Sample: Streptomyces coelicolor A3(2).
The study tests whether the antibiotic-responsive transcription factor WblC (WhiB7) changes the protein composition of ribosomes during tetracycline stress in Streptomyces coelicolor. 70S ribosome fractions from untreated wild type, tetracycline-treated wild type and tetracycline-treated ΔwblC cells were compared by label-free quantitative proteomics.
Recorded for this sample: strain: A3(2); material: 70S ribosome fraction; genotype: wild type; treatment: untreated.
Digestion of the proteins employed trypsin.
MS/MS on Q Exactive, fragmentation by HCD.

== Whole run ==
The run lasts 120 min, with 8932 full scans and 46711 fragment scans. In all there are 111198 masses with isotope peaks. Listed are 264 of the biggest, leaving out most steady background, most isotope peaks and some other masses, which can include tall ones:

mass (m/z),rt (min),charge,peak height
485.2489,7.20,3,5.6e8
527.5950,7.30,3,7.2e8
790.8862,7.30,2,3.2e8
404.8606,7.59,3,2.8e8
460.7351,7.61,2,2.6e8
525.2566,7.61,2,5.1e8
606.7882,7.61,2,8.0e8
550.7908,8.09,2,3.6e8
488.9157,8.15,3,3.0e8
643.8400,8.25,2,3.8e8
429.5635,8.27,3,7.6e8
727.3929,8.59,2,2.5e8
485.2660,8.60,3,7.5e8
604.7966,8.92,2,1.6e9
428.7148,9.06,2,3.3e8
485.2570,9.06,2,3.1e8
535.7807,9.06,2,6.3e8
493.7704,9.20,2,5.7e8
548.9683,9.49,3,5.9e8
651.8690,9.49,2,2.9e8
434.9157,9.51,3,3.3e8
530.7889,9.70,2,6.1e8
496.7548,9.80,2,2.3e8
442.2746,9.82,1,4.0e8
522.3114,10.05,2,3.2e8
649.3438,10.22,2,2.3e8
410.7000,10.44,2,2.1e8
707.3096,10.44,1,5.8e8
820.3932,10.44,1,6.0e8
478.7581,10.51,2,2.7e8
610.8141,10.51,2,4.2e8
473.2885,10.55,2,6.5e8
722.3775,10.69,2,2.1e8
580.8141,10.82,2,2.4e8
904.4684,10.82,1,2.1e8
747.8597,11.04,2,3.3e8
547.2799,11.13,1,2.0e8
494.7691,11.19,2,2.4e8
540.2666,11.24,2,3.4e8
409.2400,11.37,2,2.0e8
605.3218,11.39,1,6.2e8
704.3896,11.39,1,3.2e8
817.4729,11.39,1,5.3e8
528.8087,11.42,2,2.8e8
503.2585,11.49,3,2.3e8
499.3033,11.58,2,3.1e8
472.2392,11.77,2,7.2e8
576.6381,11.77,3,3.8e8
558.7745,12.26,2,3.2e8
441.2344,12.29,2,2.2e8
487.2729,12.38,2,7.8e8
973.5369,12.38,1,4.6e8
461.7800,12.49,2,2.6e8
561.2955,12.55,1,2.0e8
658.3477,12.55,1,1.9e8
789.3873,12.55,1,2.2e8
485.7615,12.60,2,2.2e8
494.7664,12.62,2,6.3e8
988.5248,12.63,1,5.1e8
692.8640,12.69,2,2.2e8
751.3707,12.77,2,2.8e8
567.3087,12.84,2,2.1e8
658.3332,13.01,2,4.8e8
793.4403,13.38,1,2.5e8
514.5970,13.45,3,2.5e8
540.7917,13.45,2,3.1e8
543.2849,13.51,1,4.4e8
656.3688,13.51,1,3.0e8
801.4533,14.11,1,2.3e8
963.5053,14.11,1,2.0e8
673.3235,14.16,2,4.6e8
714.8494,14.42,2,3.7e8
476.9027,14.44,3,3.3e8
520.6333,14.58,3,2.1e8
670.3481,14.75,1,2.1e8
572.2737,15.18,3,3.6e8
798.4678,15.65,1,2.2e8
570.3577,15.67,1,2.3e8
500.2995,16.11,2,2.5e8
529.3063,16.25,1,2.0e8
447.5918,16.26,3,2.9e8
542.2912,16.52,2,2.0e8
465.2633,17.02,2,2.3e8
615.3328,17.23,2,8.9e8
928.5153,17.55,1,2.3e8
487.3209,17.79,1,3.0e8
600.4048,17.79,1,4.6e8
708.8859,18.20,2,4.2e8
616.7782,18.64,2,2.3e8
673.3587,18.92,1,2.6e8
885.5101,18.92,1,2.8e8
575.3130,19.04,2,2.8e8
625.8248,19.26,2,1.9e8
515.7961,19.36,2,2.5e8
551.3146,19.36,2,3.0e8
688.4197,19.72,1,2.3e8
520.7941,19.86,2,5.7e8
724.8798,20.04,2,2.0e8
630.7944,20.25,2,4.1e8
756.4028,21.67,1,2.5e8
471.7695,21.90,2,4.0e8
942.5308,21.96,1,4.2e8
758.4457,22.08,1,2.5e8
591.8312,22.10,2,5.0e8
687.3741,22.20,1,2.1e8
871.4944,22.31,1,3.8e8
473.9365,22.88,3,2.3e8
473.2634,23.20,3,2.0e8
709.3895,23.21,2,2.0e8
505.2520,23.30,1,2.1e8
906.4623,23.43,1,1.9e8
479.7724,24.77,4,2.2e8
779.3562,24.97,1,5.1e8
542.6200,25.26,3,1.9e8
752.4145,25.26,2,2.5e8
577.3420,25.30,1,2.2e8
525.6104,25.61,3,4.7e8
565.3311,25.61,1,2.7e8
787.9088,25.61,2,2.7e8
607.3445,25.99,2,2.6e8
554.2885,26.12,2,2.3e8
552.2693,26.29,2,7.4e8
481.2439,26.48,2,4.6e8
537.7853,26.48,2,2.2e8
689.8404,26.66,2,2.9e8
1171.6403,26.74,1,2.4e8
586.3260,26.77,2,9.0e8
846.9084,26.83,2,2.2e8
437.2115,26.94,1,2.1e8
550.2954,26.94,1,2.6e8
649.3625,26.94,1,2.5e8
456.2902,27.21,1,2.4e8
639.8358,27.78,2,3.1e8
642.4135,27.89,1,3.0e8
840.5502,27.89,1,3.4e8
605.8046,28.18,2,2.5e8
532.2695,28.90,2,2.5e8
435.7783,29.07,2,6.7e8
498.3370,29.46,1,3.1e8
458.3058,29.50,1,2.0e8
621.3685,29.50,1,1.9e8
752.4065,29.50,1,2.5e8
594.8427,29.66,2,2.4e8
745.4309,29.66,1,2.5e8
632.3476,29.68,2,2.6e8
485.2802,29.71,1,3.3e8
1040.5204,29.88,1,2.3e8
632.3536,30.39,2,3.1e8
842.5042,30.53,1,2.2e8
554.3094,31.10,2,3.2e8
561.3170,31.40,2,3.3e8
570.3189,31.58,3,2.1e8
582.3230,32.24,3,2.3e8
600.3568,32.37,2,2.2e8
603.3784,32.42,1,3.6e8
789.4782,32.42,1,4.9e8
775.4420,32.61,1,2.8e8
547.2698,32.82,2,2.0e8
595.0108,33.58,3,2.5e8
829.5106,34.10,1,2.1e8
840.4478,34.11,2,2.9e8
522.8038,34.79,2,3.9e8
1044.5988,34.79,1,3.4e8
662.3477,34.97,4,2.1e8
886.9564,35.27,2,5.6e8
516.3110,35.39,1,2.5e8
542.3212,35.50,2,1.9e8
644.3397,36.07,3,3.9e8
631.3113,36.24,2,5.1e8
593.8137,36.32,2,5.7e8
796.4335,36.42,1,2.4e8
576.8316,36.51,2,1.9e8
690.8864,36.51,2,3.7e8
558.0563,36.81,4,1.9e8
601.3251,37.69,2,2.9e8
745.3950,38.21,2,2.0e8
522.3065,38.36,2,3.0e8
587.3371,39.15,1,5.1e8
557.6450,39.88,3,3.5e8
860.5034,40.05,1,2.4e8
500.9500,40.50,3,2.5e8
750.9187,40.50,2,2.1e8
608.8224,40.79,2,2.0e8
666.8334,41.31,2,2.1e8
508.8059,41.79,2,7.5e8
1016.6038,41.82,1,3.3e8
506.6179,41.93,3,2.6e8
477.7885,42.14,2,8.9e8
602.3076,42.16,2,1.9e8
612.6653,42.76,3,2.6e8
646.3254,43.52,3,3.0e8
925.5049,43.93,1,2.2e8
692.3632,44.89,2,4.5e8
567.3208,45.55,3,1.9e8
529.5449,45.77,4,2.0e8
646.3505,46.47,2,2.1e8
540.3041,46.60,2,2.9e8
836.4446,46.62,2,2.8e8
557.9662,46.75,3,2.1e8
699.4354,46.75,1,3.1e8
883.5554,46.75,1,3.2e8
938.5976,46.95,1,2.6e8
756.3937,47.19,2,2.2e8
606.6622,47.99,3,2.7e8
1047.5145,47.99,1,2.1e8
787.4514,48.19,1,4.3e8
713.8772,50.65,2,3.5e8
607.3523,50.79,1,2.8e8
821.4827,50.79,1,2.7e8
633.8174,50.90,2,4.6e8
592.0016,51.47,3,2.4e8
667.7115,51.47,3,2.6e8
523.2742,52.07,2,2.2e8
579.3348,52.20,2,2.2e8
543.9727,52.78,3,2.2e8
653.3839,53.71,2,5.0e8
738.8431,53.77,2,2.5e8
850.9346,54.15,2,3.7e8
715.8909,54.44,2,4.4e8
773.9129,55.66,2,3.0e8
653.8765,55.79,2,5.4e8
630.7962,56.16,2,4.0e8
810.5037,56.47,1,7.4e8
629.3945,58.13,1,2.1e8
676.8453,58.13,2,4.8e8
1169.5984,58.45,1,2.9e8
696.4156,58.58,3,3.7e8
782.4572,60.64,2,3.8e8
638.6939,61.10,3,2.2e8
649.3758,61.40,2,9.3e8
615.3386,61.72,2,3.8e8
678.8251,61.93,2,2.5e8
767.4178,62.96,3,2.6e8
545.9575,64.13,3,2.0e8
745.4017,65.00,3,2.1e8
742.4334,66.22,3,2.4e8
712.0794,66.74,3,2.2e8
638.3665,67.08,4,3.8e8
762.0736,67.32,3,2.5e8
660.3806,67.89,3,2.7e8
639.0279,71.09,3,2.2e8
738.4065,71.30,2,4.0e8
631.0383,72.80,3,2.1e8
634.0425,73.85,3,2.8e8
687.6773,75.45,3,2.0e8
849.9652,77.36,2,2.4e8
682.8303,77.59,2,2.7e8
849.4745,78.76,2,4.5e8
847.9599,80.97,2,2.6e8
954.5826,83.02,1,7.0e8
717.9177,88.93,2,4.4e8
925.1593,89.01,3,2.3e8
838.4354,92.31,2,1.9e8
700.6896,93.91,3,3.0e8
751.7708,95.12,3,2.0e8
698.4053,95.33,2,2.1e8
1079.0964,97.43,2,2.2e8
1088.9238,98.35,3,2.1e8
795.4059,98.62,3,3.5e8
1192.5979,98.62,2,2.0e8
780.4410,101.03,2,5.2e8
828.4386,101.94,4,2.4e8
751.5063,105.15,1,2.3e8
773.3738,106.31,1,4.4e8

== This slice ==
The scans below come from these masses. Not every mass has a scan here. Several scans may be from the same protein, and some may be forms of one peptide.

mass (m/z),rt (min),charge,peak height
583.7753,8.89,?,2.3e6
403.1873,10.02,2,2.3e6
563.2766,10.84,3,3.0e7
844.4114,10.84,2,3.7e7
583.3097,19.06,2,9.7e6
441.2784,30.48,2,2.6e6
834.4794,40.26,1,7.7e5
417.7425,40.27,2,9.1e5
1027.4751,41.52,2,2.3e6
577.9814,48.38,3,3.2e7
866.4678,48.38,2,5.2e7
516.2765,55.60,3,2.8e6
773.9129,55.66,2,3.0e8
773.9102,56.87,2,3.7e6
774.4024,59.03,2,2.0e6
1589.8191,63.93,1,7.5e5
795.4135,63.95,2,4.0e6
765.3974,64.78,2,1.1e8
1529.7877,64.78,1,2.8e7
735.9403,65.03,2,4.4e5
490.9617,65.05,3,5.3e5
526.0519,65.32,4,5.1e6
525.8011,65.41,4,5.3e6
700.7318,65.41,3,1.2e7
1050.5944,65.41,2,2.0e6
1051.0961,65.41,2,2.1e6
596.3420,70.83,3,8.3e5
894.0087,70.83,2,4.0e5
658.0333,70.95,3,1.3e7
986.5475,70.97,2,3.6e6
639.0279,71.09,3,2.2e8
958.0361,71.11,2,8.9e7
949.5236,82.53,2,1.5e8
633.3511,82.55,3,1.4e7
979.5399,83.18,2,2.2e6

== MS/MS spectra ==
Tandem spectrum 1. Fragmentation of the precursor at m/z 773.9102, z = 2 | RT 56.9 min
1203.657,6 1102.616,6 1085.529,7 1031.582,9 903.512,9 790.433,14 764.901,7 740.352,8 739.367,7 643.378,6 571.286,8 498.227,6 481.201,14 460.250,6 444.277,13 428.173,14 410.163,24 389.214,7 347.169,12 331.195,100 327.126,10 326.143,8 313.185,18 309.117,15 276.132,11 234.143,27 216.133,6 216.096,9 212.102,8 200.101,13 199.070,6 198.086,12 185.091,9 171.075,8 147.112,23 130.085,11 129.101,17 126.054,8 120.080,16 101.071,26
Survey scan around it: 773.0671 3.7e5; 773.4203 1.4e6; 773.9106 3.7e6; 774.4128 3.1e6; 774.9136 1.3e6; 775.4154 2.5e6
Assignment: QSQTAQLFQALPSK
Probability: 99%
Other contenders: none found
Source protein: Large ribosomal subunit protein uL10 (rplJ, P41103)
Fragment ions: [(147.112, "y1"), (234.143, "y2"), (331.195, "y3"), (444.277, "y4"), (643.378, "y6"), (790.433, "y7"), (1031.582, "y9"), (1102.616, "y10"), (1203.657, "y11"), (216.096, "b2"), (129.101, "y1-H2O"), (130.085, "y1-NH3"), (216.133, "y2-H2O"), (313.185, "y3-H2O"), (198.086, "b2-H2O"), (199.070, "b2-NH3"), (326.143, "b3-H2O"), (327.126, "b3-NH3"), (428.173, "b4-NH3"), (498.227, "b5-H2O"), (739.367, "b7-H2O"), (740.352, "b7-NH3"), (1085.529, "b10-H2O"), (101.071, "a1"), (764.901, "precursor-H2O 2+"), (185.091, "int(PS)"), (200.101, "int(AQ)"), (276.132, "int(FQ)"), (347.169, "int(FQA)"), (389.214, "int(QLF)"), (460.250, "int(AQLF)"), (120.080, "Imm-F")]

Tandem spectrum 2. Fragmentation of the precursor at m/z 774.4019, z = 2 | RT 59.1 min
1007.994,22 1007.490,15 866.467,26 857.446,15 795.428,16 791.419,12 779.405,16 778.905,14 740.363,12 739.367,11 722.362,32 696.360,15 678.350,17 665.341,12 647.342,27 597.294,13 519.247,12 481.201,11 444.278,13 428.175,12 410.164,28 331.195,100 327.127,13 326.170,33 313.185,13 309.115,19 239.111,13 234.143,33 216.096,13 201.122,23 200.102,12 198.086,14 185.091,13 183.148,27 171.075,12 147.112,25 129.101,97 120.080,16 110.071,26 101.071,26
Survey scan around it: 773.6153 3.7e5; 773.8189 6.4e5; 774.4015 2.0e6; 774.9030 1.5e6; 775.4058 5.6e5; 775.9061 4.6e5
Against scan 1, the neutral mass is about 0.98 Da heavier. The peaks in common include scan 1's b2, y1, y2, y3 and y4. Moved by the same mass: scan 1's y7 to 791.419.
Assignment: QSQTAQLFQ(+0.98)ALPSK
Probability: 85%
Other contenders: anything else (15%)
Source protein: Large ribosomal subunit protein uL10 (rplJ, P41103)
Fragment ions: [(147.112, "y1"), (234.143, "y2"), (331.195, "y3"), (444.278, "y4"), (791.419, "y7"), (216.096, "b2"), (129.101, "y1-H2O"), (313.185, "y3-H2O"), (198.086, "b2-H2O"), (327.127, "b3-NH3"), (428.175, "b4-NH3"), (739.367, "b7-H2O"), (101.071, "a1"), (120.080, "Imm-F")]

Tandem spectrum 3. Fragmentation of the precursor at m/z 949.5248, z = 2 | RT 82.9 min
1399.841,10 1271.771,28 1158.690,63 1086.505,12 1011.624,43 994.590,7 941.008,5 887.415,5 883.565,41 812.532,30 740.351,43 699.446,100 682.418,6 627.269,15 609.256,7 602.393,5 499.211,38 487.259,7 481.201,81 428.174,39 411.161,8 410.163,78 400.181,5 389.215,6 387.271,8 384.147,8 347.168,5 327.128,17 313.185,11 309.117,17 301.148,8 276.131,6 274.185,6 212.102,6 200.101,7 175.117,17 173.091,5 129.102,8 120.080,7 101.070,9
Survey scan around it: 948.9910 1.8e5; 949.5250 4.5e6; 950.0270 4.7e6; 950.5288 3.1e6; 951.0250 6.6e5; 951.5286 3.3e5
Assignment: (-17.03)-QSQTAQLFQALPSKLVR
Probability: 99%
Other contenders: none found
Source protein: Large ribosomal subunit protein uL10 (rplJ, P41103)
Fragment ions: [(175.117, "y1"), (274.185, "y2"), (387.271, "y3"), (602.393, "y5"), (699.446, "y6"), (812.532, "y7"), (883.565, "y8"), (1011.624, "y9"), (1158.690, "y10"), (1271.771, "y11"), (1399.841, "y12"), (327.128, "b3"), (428.174, "b4"), (499.211, "b5"), (627.269, "b6"), (740.351, "b7"), (887.415, "b8"), (1086.505, "b10"), (682.418, "y6-NH3"), (994.590, "y9-NH3"), (309.117, "b3-H2O"), (410.163, "b4-H2O"), (481.201, "b5-H2O"), (609.256, "b6-H2O"), (400.181, "a4"), (941.008, "precursor-NH3 2+"), (173.091, "int(TA)"), (200.101, "int(AQ)"), (276.131, "int(FQ)"), (301.148, "int(QTA)"), (313.185, "int(AQL)"), (347.168, "int(FQA)"), (389.215, "int(QLF)"), (101.070, "Imm-Q"), (120.080, "Imm-F")]

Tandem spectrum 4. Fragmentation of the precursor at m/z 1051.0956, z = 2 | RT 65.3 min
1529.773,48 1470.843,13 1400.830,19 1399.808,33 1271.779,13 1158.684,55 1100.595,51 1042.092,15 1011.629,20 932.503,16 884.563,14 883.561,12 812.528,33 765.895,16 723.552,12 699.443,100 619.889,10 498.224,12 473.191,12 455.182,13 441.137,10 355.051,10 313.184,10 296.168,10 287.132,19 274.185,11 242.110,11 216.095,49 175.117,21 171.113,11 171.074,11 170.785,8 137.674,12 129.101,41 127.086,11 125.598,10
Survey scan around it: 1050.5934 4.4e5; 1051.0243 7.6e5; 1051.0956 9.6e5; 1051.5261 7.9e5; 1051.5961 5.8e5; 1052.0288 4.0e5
Assignment: GKQSQTAQLFQALPSKLVR as its M+1 isotope
Probability: 90%
Other contenders: none found
Source protein: Large ribosomal subunit protein uL10 (rplJ, P41103)
Fragment ions: [(175.117, "y1"), (274.185, "y2"), (699.443, "y6"), (812.528, "y7"), (883.561, "y8"), (1011.629, "y9"), (1158.684, "y10"), (1271.779, "y11"), (1399.808, "y12"), (1470.843, "y13"), (296.168, "b3-H2O"), (1042.092, "precursor-NH3 2+"), (313.184, "int(AQL)"), (884.563, "y8 iso1")]

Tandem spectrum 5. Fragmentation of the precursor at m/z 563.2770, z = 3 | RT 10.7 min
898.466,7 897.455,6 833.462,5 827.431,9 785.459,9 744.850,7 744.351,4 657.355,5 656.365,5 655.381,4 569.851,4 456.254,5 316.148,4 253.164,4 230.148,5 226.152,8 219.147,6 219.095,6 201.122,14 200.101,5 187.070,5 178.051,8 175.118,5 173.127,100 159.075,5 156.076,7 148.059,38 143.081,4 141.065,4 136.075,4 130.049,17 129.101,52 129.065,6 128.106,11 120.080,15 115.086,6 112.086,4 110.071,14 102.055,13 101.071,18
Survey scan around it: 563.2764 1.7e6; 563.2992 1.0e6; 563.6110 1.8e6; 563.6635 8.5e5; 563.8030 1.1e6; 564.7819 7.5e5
Assignment: TVDALRAKQDEQGGAE
Probability: 90%
Other contenders: none found
Source protein: Large ribosomal subunit protein uL10 (rplJ, P41103)
Fragment ions: [(148.059, "y1"), (219.095, "y2"), (744.351, "y14 2+"), (201.122, "b2"), (316.148, "b3"), (656.365, "b6"), (130.049, "y1-H2O"), (173.127, "a2"), (129.065, "int(GA)"), (159.075, "int(DA-CO)"), (187.070, "int(DA)"), (456.254, "int(DALR)"), (101.071, "Imm-Q"), (102.055, "Imm-E"), (112.086, "Imm-R-NH3"), (744.850, "y14 2+ iso1")]

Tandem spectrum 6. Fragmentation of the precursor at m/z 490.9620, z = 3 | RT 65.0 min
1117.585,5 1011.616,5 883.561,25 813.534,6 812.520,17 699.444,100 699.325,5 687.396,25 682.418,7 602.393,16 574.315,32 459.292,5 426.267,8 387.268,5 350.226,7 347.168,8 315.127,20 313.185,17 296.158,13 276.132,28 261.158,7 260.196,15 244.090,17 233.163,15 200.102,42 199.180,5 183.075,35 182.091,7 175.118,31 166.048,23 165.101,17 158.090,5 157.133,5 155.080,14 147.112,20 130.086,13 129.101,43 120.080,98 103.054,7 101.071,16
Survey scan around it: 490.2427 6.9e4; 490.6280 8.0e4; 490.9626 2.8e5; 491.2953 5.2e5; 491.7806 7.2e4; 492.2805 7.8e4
Against scan 3, the neutral mass is about 427.17 Da lighter. Recurring here: scan 3's y1, y3, y5, y6, y7, y8 and y9. Moved by the same mass: scan 3's b6 to 200.102 (b2 here), b7 to 313.185 (b3 here).
Assignment: AQLFQALPSKLVR
Probability: 99%
Other contenders: none found
Source protein: Large ribosomal subunit protein uL10 (rplJ, P41103)
Fragment ions: [(175.118, "y1"), (387.268, "y3"), (602.393, "y5"), (699.444, "y6"), (350.226, "y6 2+"), (812.520, "y7"), (883.561, "y8"), (1011.616, "y9"), (200.102, "b2"), (313.185, "b3"), (158.090, "y1-NH3"), (682.418, "y6-NH3"), (182.091, "b2-H2O"), (183.075, "b2-NH3"), (296.158, "b3-NH3"), (233.163, "int(LF-CO)"), (261.158, "int(LF)"), (276.132, "int(FQ)"), (347.168, "int(FQA)"), (426.267, "int(LPSK)"), (101.071, "Imm-Q"), (120.080, "Imm-F")]

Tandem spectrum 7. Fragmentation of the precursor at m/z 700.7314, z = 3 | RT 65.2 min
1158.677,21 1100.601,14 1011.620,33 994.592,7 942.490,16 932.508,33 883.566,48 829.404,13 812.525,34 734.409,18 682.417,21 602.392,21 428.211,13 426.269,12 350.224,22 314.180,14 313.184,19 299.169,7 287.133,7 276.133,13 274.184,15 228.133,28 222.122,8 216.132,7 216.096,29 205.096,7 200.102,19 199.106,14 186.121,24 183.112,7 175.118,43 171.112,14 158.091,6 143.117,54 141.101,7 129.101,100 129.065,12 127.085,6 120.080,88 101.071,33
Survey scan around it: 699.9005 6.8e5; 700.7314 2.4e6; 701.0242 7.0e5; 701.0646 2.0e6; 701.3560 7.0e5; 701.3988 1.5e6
Relative to scan 6, the neutral mass is about 629.31 Da heavier. Shared peaks include scan 6's y1, y5, y6 2+, y7, y8 and y9. Shifted by that mass: scan 6's b2 to 829.404 (b8 here), b3 to 942.490 (b9 here).
Assignment: GKQSQTAQLFQALPSKLVR
Probability: 99%
Other contenders: none found
Source protein: Large ribosomal subunit protein uL10 (rplJ, P41103)
Fragment ions: [(175.118, "y1"), (274.184, "y2"), (602.392, "y5"), (350.224, "y6 2+"), (812.525, "y7"), (883.566, "y8"), (1011.620, "y9"), (1158.677, "y10"), (186.121, "b2"), (314.180, "b3"), (829.404, "b8"), (942.490, "b9"), (158.091, "y1-NH3"), (682.417, "y6-NH3"), (994.592, "y9-NH3"), (200.102, "int(AQ)"), (216.132, "int(SK)"), (276.133, "int(FQ)"), (313.184, "int(AQL)"), (426.269, "int(LPSK)"), (101.071, "Imm-Q"), (120.080, "Imm-F")]
Probable second peptide in the scan: SGAAVGEPTGSSPAPTAFLEVR, 3+, precursor 701.02. Ions: b3 216.096, b4 287.133, y6 734.409, y8 932.508, y10 1100.601

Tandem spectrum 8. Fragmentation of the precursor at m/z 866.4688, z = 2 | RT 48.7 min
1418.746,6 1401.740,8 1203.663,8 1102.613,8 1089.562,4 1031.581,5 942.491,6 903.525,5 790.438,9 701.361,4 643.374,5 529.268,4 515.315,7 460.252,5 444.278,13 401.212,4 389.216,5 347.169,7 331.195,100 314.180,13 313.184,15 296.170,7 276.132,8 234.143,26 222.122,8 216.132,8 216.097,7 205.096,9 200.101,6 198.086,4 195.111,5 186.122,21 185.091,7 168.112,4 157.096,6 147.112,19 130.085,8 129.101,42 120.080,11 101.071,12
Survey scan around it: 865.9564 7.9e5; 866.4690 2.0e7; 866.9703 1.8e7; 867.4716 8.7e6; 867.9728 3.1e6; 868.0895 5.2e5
Relative to scan 1, the neutral mass is about 185.12 Da heavier. The peaks in common include that scan's y2, y3, y4, y6, y7, y9, y10 and y11. Moved by the same mass: scan 1's b2 to 401.212 (b4 here).
Assignment: GKQSQTAQLFQALPSK
Probability: 99%
Other contenders: none found
Source protein: Large ribosomal subunit protein uL10 (rplJ, P41103)
Fragment ions: [(147.112, "y1"), (234.143, "y2"), (331.195, "y3"), (444.278, "y4"), (515.315, "y5"), (643.374, "y6"), (790.438, "y7"), (903.525, "y8"), (1031.581, "y9"), (1102.613, "y10"), (1203.663, "y11"), (1418.746, "y13"), (186.122, "b2"), (314.180, "b3"), (401.212, "b4"), (529.268, "b5"), (942.491, "b9"), (1089.562, "b10"), (1401.740, "b13"), (129.101, "y1-H2O"), (130.085, "y1-NH3"), (216.132, "y2-H2O"), (313.184, "y3-H2O"), (168.112, "b2-H2O"), (296.170, "b3-H2O"), (157.096, "int(PS-CO)"), (185.091, "int(PS)"), (198.086, "int(QS-H2O)"), (200.101, "int(AQ)"), (216.097, "int(QS)"), (276.132, "int(FQ)"), (347.169, "int(FQA)"), (389.216, "int(QLF)"), (460.252, "int(AQLF)"), (101.071, "Imm-Q"), (120.080, "Imm-F")]

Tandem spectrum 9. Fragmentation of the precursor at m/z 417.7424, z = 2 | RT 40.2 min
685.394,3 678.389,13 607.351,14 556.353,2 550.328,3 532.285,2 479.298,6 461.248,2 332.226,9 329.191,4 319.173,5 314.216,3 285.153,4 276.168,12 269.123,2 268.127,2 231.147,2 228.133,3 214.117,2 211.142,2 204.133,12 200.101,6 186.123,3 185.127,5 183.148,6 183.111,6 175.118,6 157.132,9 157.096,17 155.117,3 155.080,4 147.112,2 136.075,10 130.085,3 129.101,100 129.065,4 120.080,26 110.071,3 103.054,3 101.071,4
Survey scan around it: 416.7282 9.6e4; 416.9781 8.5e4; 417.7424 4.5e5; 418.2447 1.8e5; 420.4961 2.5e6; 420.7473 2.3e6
Assignment: (+43.01)-LAGAFKGK
Probability: 85%
Other contenders: anything else (15%)
Source protein: Large ribosomal subunit protein uL10 (rplJ, P41103)
Fragment ions: [(147.112, "y1"), (204.133, "y2"), (332.226, "y3"), (479.298, "y4"), (550.328, "y5"), (607.351, "y6"), (678.389, "y7"), (157.096, "b1"), (228.133, "b2"), (285.153, "b3"), (130.085, "y1-NH3"), (186.123, "y2-H2O"), (314.216, "y3-H2O"), (129.101, "a1"), (101.071, "int(AG-CO)"), (129.065, "int(AG)"), (200.101, "int(AGA)"), (276.168, "int(FK)"), (120.080, "Imm-F")]

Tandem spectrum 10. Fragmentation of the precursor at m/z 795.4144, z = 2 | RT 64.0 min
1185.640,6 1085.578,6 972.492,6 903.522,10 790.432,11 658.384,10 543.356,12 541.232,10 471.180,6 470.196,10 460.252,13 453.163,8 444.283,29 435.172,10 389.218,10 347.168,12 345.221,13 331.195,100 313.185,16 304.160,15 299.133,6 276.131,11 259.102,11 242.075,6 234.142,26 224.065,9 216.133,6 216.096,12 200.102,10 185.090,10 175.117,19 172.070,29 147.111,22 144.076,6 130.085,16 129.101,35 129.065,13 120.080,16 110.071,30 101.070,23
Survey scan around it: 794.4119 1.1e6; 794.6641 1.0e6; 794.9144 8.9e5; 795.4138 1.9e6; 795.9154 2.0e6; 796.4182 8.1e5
Compared with scan 1, the neutral mass is about 43.01 Da heavier. Recurring here: that scan's y1, y2, y3, y4 and y7. Moved by the same mass: that scan's b2 to 259.102.
Assignment: (+43.01)-QSQTAQLFQALPSK
Probability: 90%
Other contenders: none found
Source protein: Large ribosomal subunit protein uL10 (rplJ, P41103)
Fragment ions: [(147.111, "y1"), (234.142, "y2"), (331.195, "y3"), (444.283, "y4"), (790.432, "y7"), (903.522, "y8"), (172.070, "b1"), (259.102, "b2"), (129.101, "y1-H2O"), (130.085, "y1-NH3"), (216.133, "y2-H2O"), (313.185, "y3-H2O"), (1085.578, "y10-NH3"), (1185.640, "y11-H2O"), (242.075, "b2-NH3"), (470.196, "b4-H2O"), (471.180, "b4-NH3"), (541.232, "b5-H2O"), (144.076, "a1"), (185.090, "int(PS)"), (200.102, "int(AQ)"), (216.096, "int(SQ)"), (276.131, "int(FQ)"), (347.168, "int(FQA)"), (389.218, "int(QLF)"), (460.252, "int(AQLF)"), (101.070, "Imm-Q"), (120.080, "Imm-F")]

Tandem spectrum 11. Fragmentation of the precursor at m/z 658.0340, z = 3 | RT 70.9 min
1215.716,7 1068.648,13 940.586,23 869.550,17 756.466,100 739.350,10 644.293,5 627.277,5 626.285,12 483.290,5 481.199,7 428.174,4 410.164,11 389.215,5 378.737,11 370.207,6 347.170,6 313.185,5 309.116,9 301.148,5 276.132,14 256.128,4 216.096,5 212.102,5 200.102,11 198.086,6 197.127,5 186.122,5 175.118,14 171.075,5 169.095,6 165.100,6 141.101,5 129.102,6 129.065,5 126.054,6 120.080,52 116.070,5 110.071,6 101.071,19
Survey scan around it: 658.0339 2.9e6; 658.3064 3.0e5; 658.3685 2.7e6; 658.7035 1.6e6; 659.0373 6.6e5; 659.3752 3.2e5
Relative to scan 1, the neutral mass is about 425.27 Da heavier. The peaks in common include that scan's b2. Moved by the same mass: scan 1's y3 to 756.466 (y6 here), y4 to 869.550 (y7 here), y6 to 1068.648 (y9 here), y7 to 1215.716 (y10 here).
Assignment: QSQTAQLFQALPSK(+57.02)LVR
Probability: 70%
Other contenders: anything else (30%)
Source protein: Large ribosomal subunit protein uL10 (rplJ, P41103), if the peptide is right
Fragment ions: [(175.118, "y1"), (756.466, "y6"), (378.737, "y6 2+"), (869.550, "y7"), (940.586, "y8"), (1068.648, "y9"), (1215.716, "y10"), (216.096, "b2"), (644.293, "b6"), (198.086, "b2-H2O"), (428.174, "b4-NH3"), (626.285, "b6-H2O"), (101.071, "a1"), (200.102, "int(AQ)"), (276.132, "int(FQ)"), (301.148, "int(QTA)"), (313.185, "int(AQL)"), (347.170, "int(FQA)"), (370.207, "int(PSK(+57.02))"), (389.215, "int(QLF)"), (483.290, "int(LPSK(+57.02))"), (120.080, "Imm-F")]

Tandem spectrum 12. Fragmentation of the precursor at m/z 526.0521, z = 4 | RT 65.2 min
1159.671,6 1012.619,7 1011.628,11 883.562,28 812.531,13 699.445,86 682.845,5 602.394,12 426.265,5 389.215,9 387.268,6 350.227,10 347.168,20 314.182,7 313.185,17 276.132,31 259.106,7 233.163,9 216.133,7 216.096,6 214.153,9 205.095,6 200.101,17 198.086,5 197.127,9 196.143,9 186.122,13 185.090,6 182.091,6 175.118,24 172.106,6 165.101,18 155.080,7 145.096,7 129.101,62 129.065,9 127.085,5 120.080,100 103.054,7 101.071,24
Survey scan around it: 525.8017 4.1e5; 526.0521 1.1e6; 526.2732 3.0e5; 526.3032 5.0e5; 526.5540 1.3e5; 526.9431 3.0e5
Assignment: GKQSQTAQLFQALPSKLVR as its M+1 isotope
Probability: 98%
Other contenders: none found
Source protein: Large ribosomal subunit protein uL10 (rplJ, P41103)
Fragment ions: [(175.118, "y1"), (387.268, "y3"), (602.394, "y5"), (699.445, "y6"), (350.227, "y6 2+"), (812.531, "y7"), (883.562, "y8"), (1011.628, "y9"), (186.122, "b2"), (314.182, "b3"), (172.106, "int(AQ-CO)"), (185.090, "int(PS)"), (198.086, "int(QS-H2O)"), (200.101, "int(AQ)"), (216.096, "int(QS)"), (216.133, "int(SK)"), (276.132, "int(FQ)"), (313.185, "int(AQL)"), (347.168, "int(FQA)"), (389.215, "int(QLF)"), (426.265, "int(LPSK)"), (101.071, "Imm-Q"), (120.080, "Imm-F")]

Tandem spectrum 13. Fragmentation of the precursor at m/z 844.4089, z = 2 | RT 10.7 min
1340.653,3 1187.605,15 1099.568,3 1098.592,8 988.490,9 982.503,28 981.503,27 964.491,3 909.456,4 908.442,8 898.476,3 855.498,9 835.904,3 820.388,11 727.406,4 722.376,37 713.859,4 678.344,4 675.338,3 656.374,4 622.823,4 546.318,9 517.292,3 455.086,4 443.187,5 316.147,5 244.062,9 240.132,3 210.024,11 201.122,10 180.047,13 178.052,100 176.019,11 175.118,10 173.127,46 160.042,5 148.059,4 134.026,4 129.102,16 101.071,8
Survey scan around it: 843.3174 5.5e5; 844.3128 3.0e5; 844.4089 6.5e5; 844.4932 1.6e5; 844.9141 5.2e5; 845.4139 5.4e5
Same neutral mass as scan 5, in a different charge state and at about the same time. The peaks in common include scan 5's b2, b3, b6 and y1.
Assignment: TVDALRAKQDEQGGAE
Probability: 99%
Other contenders: none found
Source protein: Large ribosomal subunit protein uL10 (rplJ, P41103)
Fragment ions: [(148.059, "y1"), (201.122, "b2"), (316.147, "b3"), (656.374, "b6"), (727.406, "b7"), (855.498, "b8"), (1098.592, "b10"), (678.344, "b12 2+"), (443.187, "y5-H2O"), (173.127, "a2"), (835.904, "precursor-NH3 2+"), (101.071, "Imm-Q")]

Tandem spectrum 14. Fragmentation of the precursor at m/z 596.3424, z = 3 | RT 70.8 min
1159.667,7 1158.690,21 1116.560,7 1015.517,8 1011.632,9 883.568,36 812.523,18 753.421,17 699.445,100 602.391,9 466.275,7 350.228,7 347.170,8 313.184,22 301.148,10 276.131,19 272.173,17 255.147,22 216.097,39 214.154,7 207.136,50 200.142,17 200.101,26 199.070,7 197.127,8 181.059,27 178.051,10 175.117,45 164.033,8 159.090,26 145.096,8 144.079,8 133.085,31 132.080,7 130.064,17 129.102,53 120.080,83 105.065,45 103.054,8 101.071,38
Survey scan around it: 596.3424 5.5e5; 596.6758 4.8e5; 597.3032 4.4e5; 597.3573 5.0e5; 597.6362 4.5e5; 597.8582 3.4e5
Against scan 7, this peptide measures about 313.17 Da lighter. Recurring here: scan 7's y1, y5, y6 2+, y7, y8, y9 and y10.
Assignment: SQTAQLFQALPSKLVR
Probability: 99%
Other contenders: none found
Source protein: Large ribosomal subunit protein uL10 (rplJ, P41103)
Fragment ions: [(175.117, "y1"), (602.391, "y5"), (699.445, "y6"), (350.228, "y6 2+"), (812.523, "y7"), (883.568, "y8"), (1011.632, "y9"), (1158.690, "y10"), (216.097, "b2"), (199.070, "b2-NH3"), (200.101, "int(AQ)"), (276.131, "int(FQ)"), (301.148, "int(QTA)"), (313.184, "int(AQL)"), (347.170, "int(FQA)"), (101.071, "Imm-Q"), (120.080, "Imm-F")]

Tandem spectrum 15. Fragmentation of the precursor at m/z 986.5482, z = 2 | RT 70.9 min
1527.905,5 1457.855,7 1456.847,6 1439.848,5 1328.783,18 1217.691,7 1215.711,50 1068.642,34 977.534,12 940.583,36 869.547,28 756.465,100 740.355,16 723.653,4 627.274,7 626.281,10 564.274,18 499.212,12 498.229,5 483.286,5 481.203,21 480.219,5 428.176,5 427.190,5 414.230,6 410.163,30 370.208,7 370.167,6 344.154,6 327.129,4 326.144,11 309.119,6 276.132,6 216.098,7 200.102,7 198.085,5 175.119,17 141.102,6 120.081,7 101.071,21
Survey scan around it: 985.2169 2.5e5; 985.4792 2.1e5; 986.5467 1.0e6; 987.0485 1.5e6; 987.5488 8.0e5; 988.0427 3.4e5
Against scan 1, the neutral mass is about 425.28 Da heavier. Shared peaks include scan 1's b2. Shifted by that mass: scan 1's y3 to 756.465 (y6 here), y4 to 869.547 (y7 here), y6 to 1068.642 (y9 here), y7 to 1215.711 (y10 here), y9 to 1456.847 (y12 here).
Assignment: QSQTAQLFQALPSK(+57.02)LVR
Probability: 70%
Other contenders: anything else (30%)
Source protein: Large ribosomal subunit protein uL10 (rplJ, P41103), if the peptide is right
Fragment ions: [(175.119, "y1"), (756.465, "y6"), (869.547, "y7"), (940.583, "y8"), (1068.642, "y9"), (1215.711, "y10"), (1328.783, "y11"), (1456.847, "y12"), (1527.905, "y13"), (216.098, "b2"), (344.154, "b3"), (198.085, "b2-H2O"), (326.144, "b3-H2O"), (327.129, "b3-NH3"), (427.190, "b4-H2O"), (428.176, "b4-NH3"), (498.229, "b5-H2O"), (499.212, "b5-NH3"), (626.281, "b6-H2O"), (627.274, "b6-NH3"), (740.355, "b7-NH3"), (101.071, "a1"), (977.534, "precursor-H2O 2+"), (200.102, "int(AQ)"), (276.132, "int(FQ)"), (370.208, "int(PSK(+57.02))"), (414.230, "int(TAQL)"), (483.286, "int(LPSK(+57.02))"), (120.081, "Imm-F"), (1457.855, "y12 iso1")]

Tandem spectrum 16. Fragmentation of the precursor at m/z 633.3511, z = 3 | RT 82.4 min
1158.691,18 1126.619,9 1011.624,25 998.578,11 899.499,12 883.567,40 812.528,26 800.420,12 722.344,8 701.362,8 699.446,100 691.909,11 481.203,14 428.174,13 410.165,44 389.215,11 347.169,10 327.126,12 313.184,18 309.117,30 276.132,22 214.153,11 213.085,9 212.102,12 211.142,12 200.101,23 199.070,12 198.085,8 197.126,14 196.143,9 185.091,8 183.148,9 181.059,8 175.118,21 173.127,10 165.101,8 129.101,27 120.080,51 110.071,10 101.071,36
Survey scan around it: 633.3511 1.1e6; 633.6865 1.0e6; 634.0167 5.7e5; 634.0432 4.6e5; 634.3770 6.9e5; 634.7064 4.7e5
The same neutral mass as scan 3, at another charge and at about the same time. Shared peaks include scan 3's b3, b4, y1, y6, y7, y8, y9 and y10.
Assignment: (-17.03)-QSQTAQLFQALPSKLVR
Probability: 99%
Other contenders: none found
Source protein: Large ribosomal subunit protein uL10 (rplJ, P41103)
Fragment ions: [(175.118, "y1"), (699.446, "y6"), (812.528, "y7"), (883.567, "y8"), (1011.624, "y9"), (1158.691, "y10"), (199.070, "b2"), (327.126, "b3"), (428.174, "b4"), (691.909, "y12-NH3 2+"), (181.059, "b2-H2O"), (309.117, "b3-H2O"), (410.165, "b4-H2O"), (481.203, "b5-H2O"), (722.344, "b7-H2O"), (183.148, "int(LP-CO)"), (185.091, "int(PS)"), (200.101, "int(AQ)"), (211.142, "int(LP)"), (276.132, "int(FQ)"), (313.184, "int(AQL)"), (347.169, "int(FQA)"), (389.215, "int(QLF)"), (101.071, "Imm-Q"), (120.080, "Imm-F")]

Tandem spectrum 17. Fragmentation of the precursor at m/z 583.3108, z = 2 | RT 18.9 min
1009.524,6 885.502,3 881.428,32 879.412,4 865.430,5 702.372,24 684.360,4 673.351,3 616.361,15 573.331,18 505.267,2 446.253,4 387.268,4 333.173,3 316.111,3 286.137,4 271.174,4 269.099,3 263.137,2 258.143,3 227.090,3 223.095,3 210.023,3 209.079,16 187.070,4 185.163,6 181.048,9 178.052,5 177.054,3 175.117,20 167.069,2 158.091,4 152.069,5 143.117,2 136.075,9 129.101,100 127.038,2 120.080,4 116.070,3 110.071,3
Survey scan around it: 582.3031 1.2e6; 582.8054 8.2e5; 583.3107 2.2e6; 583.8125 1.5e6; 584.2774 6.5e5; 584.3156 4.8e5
Assignment: no reliable match

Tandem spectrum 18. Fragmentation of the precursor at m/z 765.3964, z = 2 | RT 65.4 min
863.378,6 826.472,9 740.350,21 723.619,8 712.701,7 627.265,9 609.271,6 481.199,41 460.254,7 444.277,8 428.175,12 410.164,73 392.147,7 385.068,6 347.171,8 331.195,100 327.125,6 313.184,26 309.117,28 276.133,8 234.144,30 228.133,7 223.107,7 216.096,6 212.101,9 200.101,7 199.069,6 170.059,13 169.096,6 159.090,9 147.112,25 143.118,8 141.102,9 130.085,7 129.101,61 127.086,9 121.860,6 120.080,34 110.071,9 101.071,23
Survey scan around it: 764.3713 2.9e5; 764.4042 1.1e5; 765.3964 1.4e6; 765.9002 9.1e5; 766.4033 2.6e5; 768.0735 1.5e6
Compared with scan 1, this peptide measures about 17.03 Da lighter. Recurring here: that scan's y1, y2, y3 and y4. Shifted by that mass: that scan's b2 to 199.069.
Assignment: (-17.03)-QSQTAQLFQALPSK
Probability: 99%
Other contenders: none found
Source protein: Large ribosomal subunit protein uL10 (rplJ, P41103)
Fragment ions: [(147.112, "y1"), (234.144, "y2"), (331.195, "y3"), (444.277, "y4"), (199.069, "b2"), (327.125, "b3"), (428.175, "b4"), (627.265, "b6"), (740.350, "b7"), (129.101, "y1-H2O"), (130.085, "y1-NH3"), (313.184, "y3-H2O"), (309.117, "b3-H2O"), (410.164, "b4-H2O"), (481.199, "b5-H2O"), (200.101, "int(AQ)"), (216.096, "int(SQ)"), (276.133, "int(FQ)"), (460.254, "int(AQLF)"), (101.071, "Imm-Q"), (120.080, "Imm-F")]

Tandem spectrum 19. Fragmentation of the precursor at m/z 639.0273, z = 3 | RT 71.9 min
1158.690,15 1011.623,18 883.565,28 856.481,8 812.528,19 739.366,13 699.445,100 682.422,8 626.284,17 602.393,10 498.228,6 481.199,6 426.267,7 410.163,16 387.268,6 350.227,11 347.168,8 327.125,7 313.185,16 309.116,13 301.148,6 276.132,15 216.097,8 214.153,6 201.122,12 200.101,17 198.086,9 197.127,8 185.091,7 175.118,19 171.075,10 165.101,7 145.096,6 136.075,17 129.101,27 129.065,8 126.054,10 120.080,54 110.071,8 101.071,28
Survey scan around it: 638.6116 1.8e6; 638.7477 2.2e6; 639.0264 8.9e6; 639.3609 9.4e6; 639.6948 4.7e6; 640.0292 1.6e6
Against scan 3, this peptide measures about 17.03 Da heavier. The peaks in common include scan 3's y1, y3, y5, y6, y7, y8, y9 and y10.
Assignment: QSQTAQLFQALPSKLVR
Probability: 99%
Other contenders: none found
Source protein: Large ribosomal subunit protein uL10 (rplJ, P41103)
Fragment ions: [(175.118, "y1"), (387.268, "y3"), (602.393, "y5"), (699.445, "y6"), (350.227, "y6 2+"), (812.528, "y7"), (883.565, "y8"), (1011.623, "y9"), (1158.690, "y10"), (216.097, "b2"), (682.422, "y6-NH3"), (198.086, "b2-H2O"), (327.125, "b3-NH3"), (498.228, "b5-H2O"), (626.284, "b6-H2O"), (739.366, "b7-H2O"), (101.071, "a1"), (185.091, "int(PS)"), (200.101, "int(AQ)"), (276.132, "int(FQ)"), (301.148, "int(QTA)"), (313.185, "int(AQL)"), (347.168, "int(FQA)"), (426.267, "int(LPSK)"), (120.080, "Imm-F")]

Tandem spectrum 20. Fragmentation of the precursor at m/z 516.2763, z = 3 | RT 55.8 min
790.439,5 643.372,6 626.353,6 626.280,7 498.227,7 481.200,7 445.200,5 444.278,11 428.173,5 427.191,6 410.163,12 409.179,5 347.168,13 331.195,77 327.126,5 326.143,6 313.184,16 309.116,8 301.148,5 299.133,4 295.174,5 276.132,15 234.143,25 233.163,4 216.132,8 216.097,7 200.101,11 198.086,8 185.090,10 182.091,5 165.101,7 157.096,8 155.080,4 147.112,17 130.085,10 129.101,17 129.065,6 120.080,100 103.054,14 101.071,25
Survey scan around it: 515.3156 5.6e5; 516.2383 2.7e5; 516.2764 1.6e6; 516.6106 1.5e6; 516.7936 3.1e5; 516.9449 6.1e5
The same neutral mass as scan 1, in a different charge state. The peaks in common include that scan's b2, y1, y2, y3, y4, y6 and y7.
Assignment: QSQTAQLFQALPSK
Probability: 99%
Other contenders: none found
Source protein: Large ribosomal subunit protein uL10 (rplJ, P41103)
Fragment ions: [(147.112, "y1"), (234.143, "y2"), (331.195, "y3"), (444.278, "y4"), (643.372, "y6"), (790.439, "y7"), (216.097, "b2"), (445.200, "b4"), (129.101, "y1-H2O"), (130.085, "y1-NH3"), (216.132, "y2-H2O"), (313.184, "y3-H2O"), (157.096, "y3-H2O 2+"), (198.086, "b2-H2O"), (326.143, "b3-H2O"), (327.126, "b3-NH3"), (427.191, "b4-H2O"), (428.173, "b4-NH3"), (498.227, "b5-H2O"), (626.280, "b6-H2O"), (101.071, "a1"), (185.090, "int(PS)"), (200.101, "int(AQ)"), (276.132, "int(FQ)"), (301.148, "int(QTA)"), (347.168, "int(FQA)"), (120.080, "Imm-F")]

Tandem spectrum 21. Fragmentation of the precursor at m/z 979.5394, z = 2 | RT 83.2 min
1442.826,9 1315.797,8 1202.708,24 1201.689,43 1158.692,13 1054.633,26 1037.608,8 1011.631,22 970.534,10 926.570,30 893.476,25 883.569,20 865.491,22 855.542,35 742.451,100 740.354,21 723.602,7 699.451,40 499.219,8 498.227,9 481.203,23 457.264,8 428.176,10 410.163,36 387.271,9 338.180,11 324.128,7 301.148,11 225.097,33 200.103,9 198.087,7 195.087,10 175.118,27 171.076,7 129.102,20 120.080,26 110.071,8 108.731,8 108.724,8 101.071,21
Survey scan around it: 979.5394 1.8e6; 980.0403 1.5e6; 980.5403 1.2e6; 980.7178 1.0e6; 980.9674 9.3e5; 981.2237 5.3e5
Relative to scan 19, this peptide measures about 43.00 Da heavier. Recurring here: scan 19's y1 and y3. Shifted by that mass: that scan's y6 to 742.451, y7 to 855.542, y8 to 926.570, y9 to 1054.633, y10 to 1201.689.
Assignment: QSQTAQLFQALPSK(+43.01)LVR
Probability: 75%
Other contenders: anything else (25%)
Source protein: Large ribosomal subunit protein uL10 (rplJ, P41103), if the peptide is right
Fragment ions: [(175.118, "y1"), (387.271, "y3"), (742.451, "y6"), (855.542, "y7"), (926.570, "y8"), (1054.633, "y9"), (1201.689, "y10"), (1442.826, "y12"), (1037.608, "y9-NH3"), (198.087, "b2-H2O"), (428.176, "b4-NH3"), (498.227, "b5-H2O"), (499.219, "b5-NH3"), (740.354, "b7-NH3"), (101.071, "a1"), (970.534, "precursor-H2O 2+"), (200.103, "int(AQ)"), (301.148, "int(QTA)"), (120.080, "Imm-F")]

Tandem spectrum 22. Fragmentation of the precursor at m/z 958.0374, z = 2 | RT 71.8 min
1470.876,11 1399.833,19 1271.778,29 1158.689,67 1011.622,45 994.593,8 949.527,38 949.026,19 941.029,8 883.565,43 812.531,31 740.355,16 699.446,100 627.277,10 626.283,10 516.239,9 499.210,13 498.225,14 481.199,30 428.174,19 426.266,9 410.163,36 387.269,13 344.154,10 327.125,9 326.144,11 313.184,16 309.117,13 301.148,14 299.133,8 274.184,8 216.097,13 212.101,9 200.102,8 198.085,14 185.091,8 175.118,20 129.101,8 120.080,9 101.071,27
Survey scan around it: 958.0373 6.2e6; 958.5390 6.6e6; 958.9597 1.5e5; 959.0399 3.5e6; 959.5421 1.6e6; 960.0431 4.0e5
The same neutral mass as scan 19, in a different charge state and at about the same time. The peaks in common include scan 19's b2, y1, y3, y6, y7, y8, y9 and y10.
Assignment: QSQTAQLFQALPSKLVR
Probability: 99%
Other contenders: none found
Source protein: Large ribosomal subunit protein uL10 (rplJ, P41103)
Fragment ions: [(175.118, "y1"), (274.184, "y2"), (387.269, "y3"), (699.446, "y6"), (812.531, "y7"), (883.565, "y8"), (1011.622, "y9"), (1158.689, "y10"), (1271.778, "y11"), (1399.833, "y12"), (1470.876, "y13"), (216.097, "b2"), (344.154, "b3"), (516.239, "b5"), (994.593, "y9-NH3"), (198.085, "b2-H2O"), (326.144, "b3-H2O"), (327.125, "b3-NH3"), (428.174, "b4-NH3"), (498.225, "b5-H2O"), (499.210, "b5-NH3"), (626.283, "b6-H2O"), (740.355, "b7-NH3"), (101.071, "a1"), (949.026, "precursor-H2O 2+"), (949.527, "precursor-NH3 2+"), (185.091, "int(PS)"), (200.102, "int(AQ)"), (301.148, "int(QTA)"), (313.184, "int(AQL)"), (426.266, "int(LPSK)"), (120.080, "Imm-F")]

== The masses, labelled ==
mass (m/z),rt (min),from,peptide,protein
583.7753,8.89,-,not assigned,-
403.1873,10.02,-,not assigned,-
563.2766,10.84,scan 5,TVDALRAKQDEQGGAE,rplJ
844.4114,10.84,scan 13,TVDALRAKQDEQGGAE,rplJ
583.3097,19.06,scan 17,not assigned,-
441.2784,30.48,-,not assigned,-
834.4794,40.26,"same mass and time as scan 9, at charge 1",(+43.01)-LAGAFKGK,rplJ
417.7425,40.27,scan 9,(+43.01)-LAGAFKGK,rplJ
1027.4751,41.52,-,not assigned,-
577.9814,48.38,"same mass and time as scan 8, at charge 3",GKQSQTAQLFQALPSK,rplJ
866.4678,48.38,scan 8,GKQSQTAQLFQALPSK,rplJ
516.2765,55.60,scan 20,QSQTAQLFQALPSK,rplJ
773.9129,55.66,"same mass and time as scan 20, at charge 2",QSQTAQLFQALPSK,rplJ
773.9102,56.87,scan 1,QSQTAQLFQALPSK,rplJ
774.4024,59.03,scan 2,QSQTAQLFQ(+0.98)ALPSK,rplJ
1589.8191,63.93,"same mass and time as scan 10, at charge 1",(+43.01)-QSQTAQLFQALPSK,rplJ
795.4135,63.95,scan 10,(+43.01)-QSQTAQLFQALPSK,rplJ
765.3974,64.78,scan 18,(-17.03)-QSQTAQLFQALPSK,rplJ
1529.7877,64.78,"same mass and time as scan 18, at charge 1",(-17.03)-QSQTAQLFQALPSK,rplJ
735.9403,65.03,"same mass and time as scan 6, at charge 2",AQLFQALPSKLVR,rplJ
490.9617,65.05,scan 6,AQLFQALPSKLVR,rplJ
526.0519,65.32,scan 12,GKQSQTAQLFQALPSKLVR as its M+1 isotope,rplJ
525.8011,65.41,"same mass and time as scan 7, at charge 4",GKQSQTAQLFQALPSKLVR,rplJ
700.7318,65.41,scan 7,GKQSQTAQLFQALPSKLVR,rplJ
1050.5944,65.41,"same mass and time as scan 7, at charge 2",GKQSQTAQLFQALPSKLVR,rplJ
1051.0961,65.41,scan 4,GKQSQTAQLFQALPSKLVR as its M+1 isotope,rplJ
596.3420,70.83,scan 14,SQTAQLFQALPSKLVR,rplJ
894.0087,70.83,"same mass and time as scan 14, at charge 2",SQTAQLFQALPSKLVR,rplJ
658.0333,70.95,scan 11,QSQTAQLFQALPSK(+57.02)LVR (uncertain),"rplJ, if the peptide is right"
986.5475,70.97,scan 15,QSQTAQLFQALPSK(+57.02)LVR (uncertain),"rplJ, if the peptide is right"
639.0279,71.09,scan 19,QSQTAQLFQALPSKLVR,rplJ
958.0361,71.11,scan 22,QSQTAQLFQALPSKLVR,rplJ
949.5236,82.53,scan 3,(-17.03)-QSQTAQLFQALPSKLVR,rplJ
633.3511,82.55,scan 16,(-17.03)-QSQTAQLFQALPSKLVR,rplJ
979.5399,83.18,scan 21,QSQTAQLFQALPSK(+43.01)LVR (uncertain),"rplJ, if the peptide is right"

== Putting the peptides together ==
- Scans 1, 2, 3, 4, 5, 6, 7, 8, 9, 10, 12, 13, 14, 16, 18, 19, 20 and 22: 8 peptides of Large ribosomal subunit protein uL10 (rplJ, P41103). These scans cover residues 136-176 of its 176 residues. Scans 11, 15 and 21 may belong here too.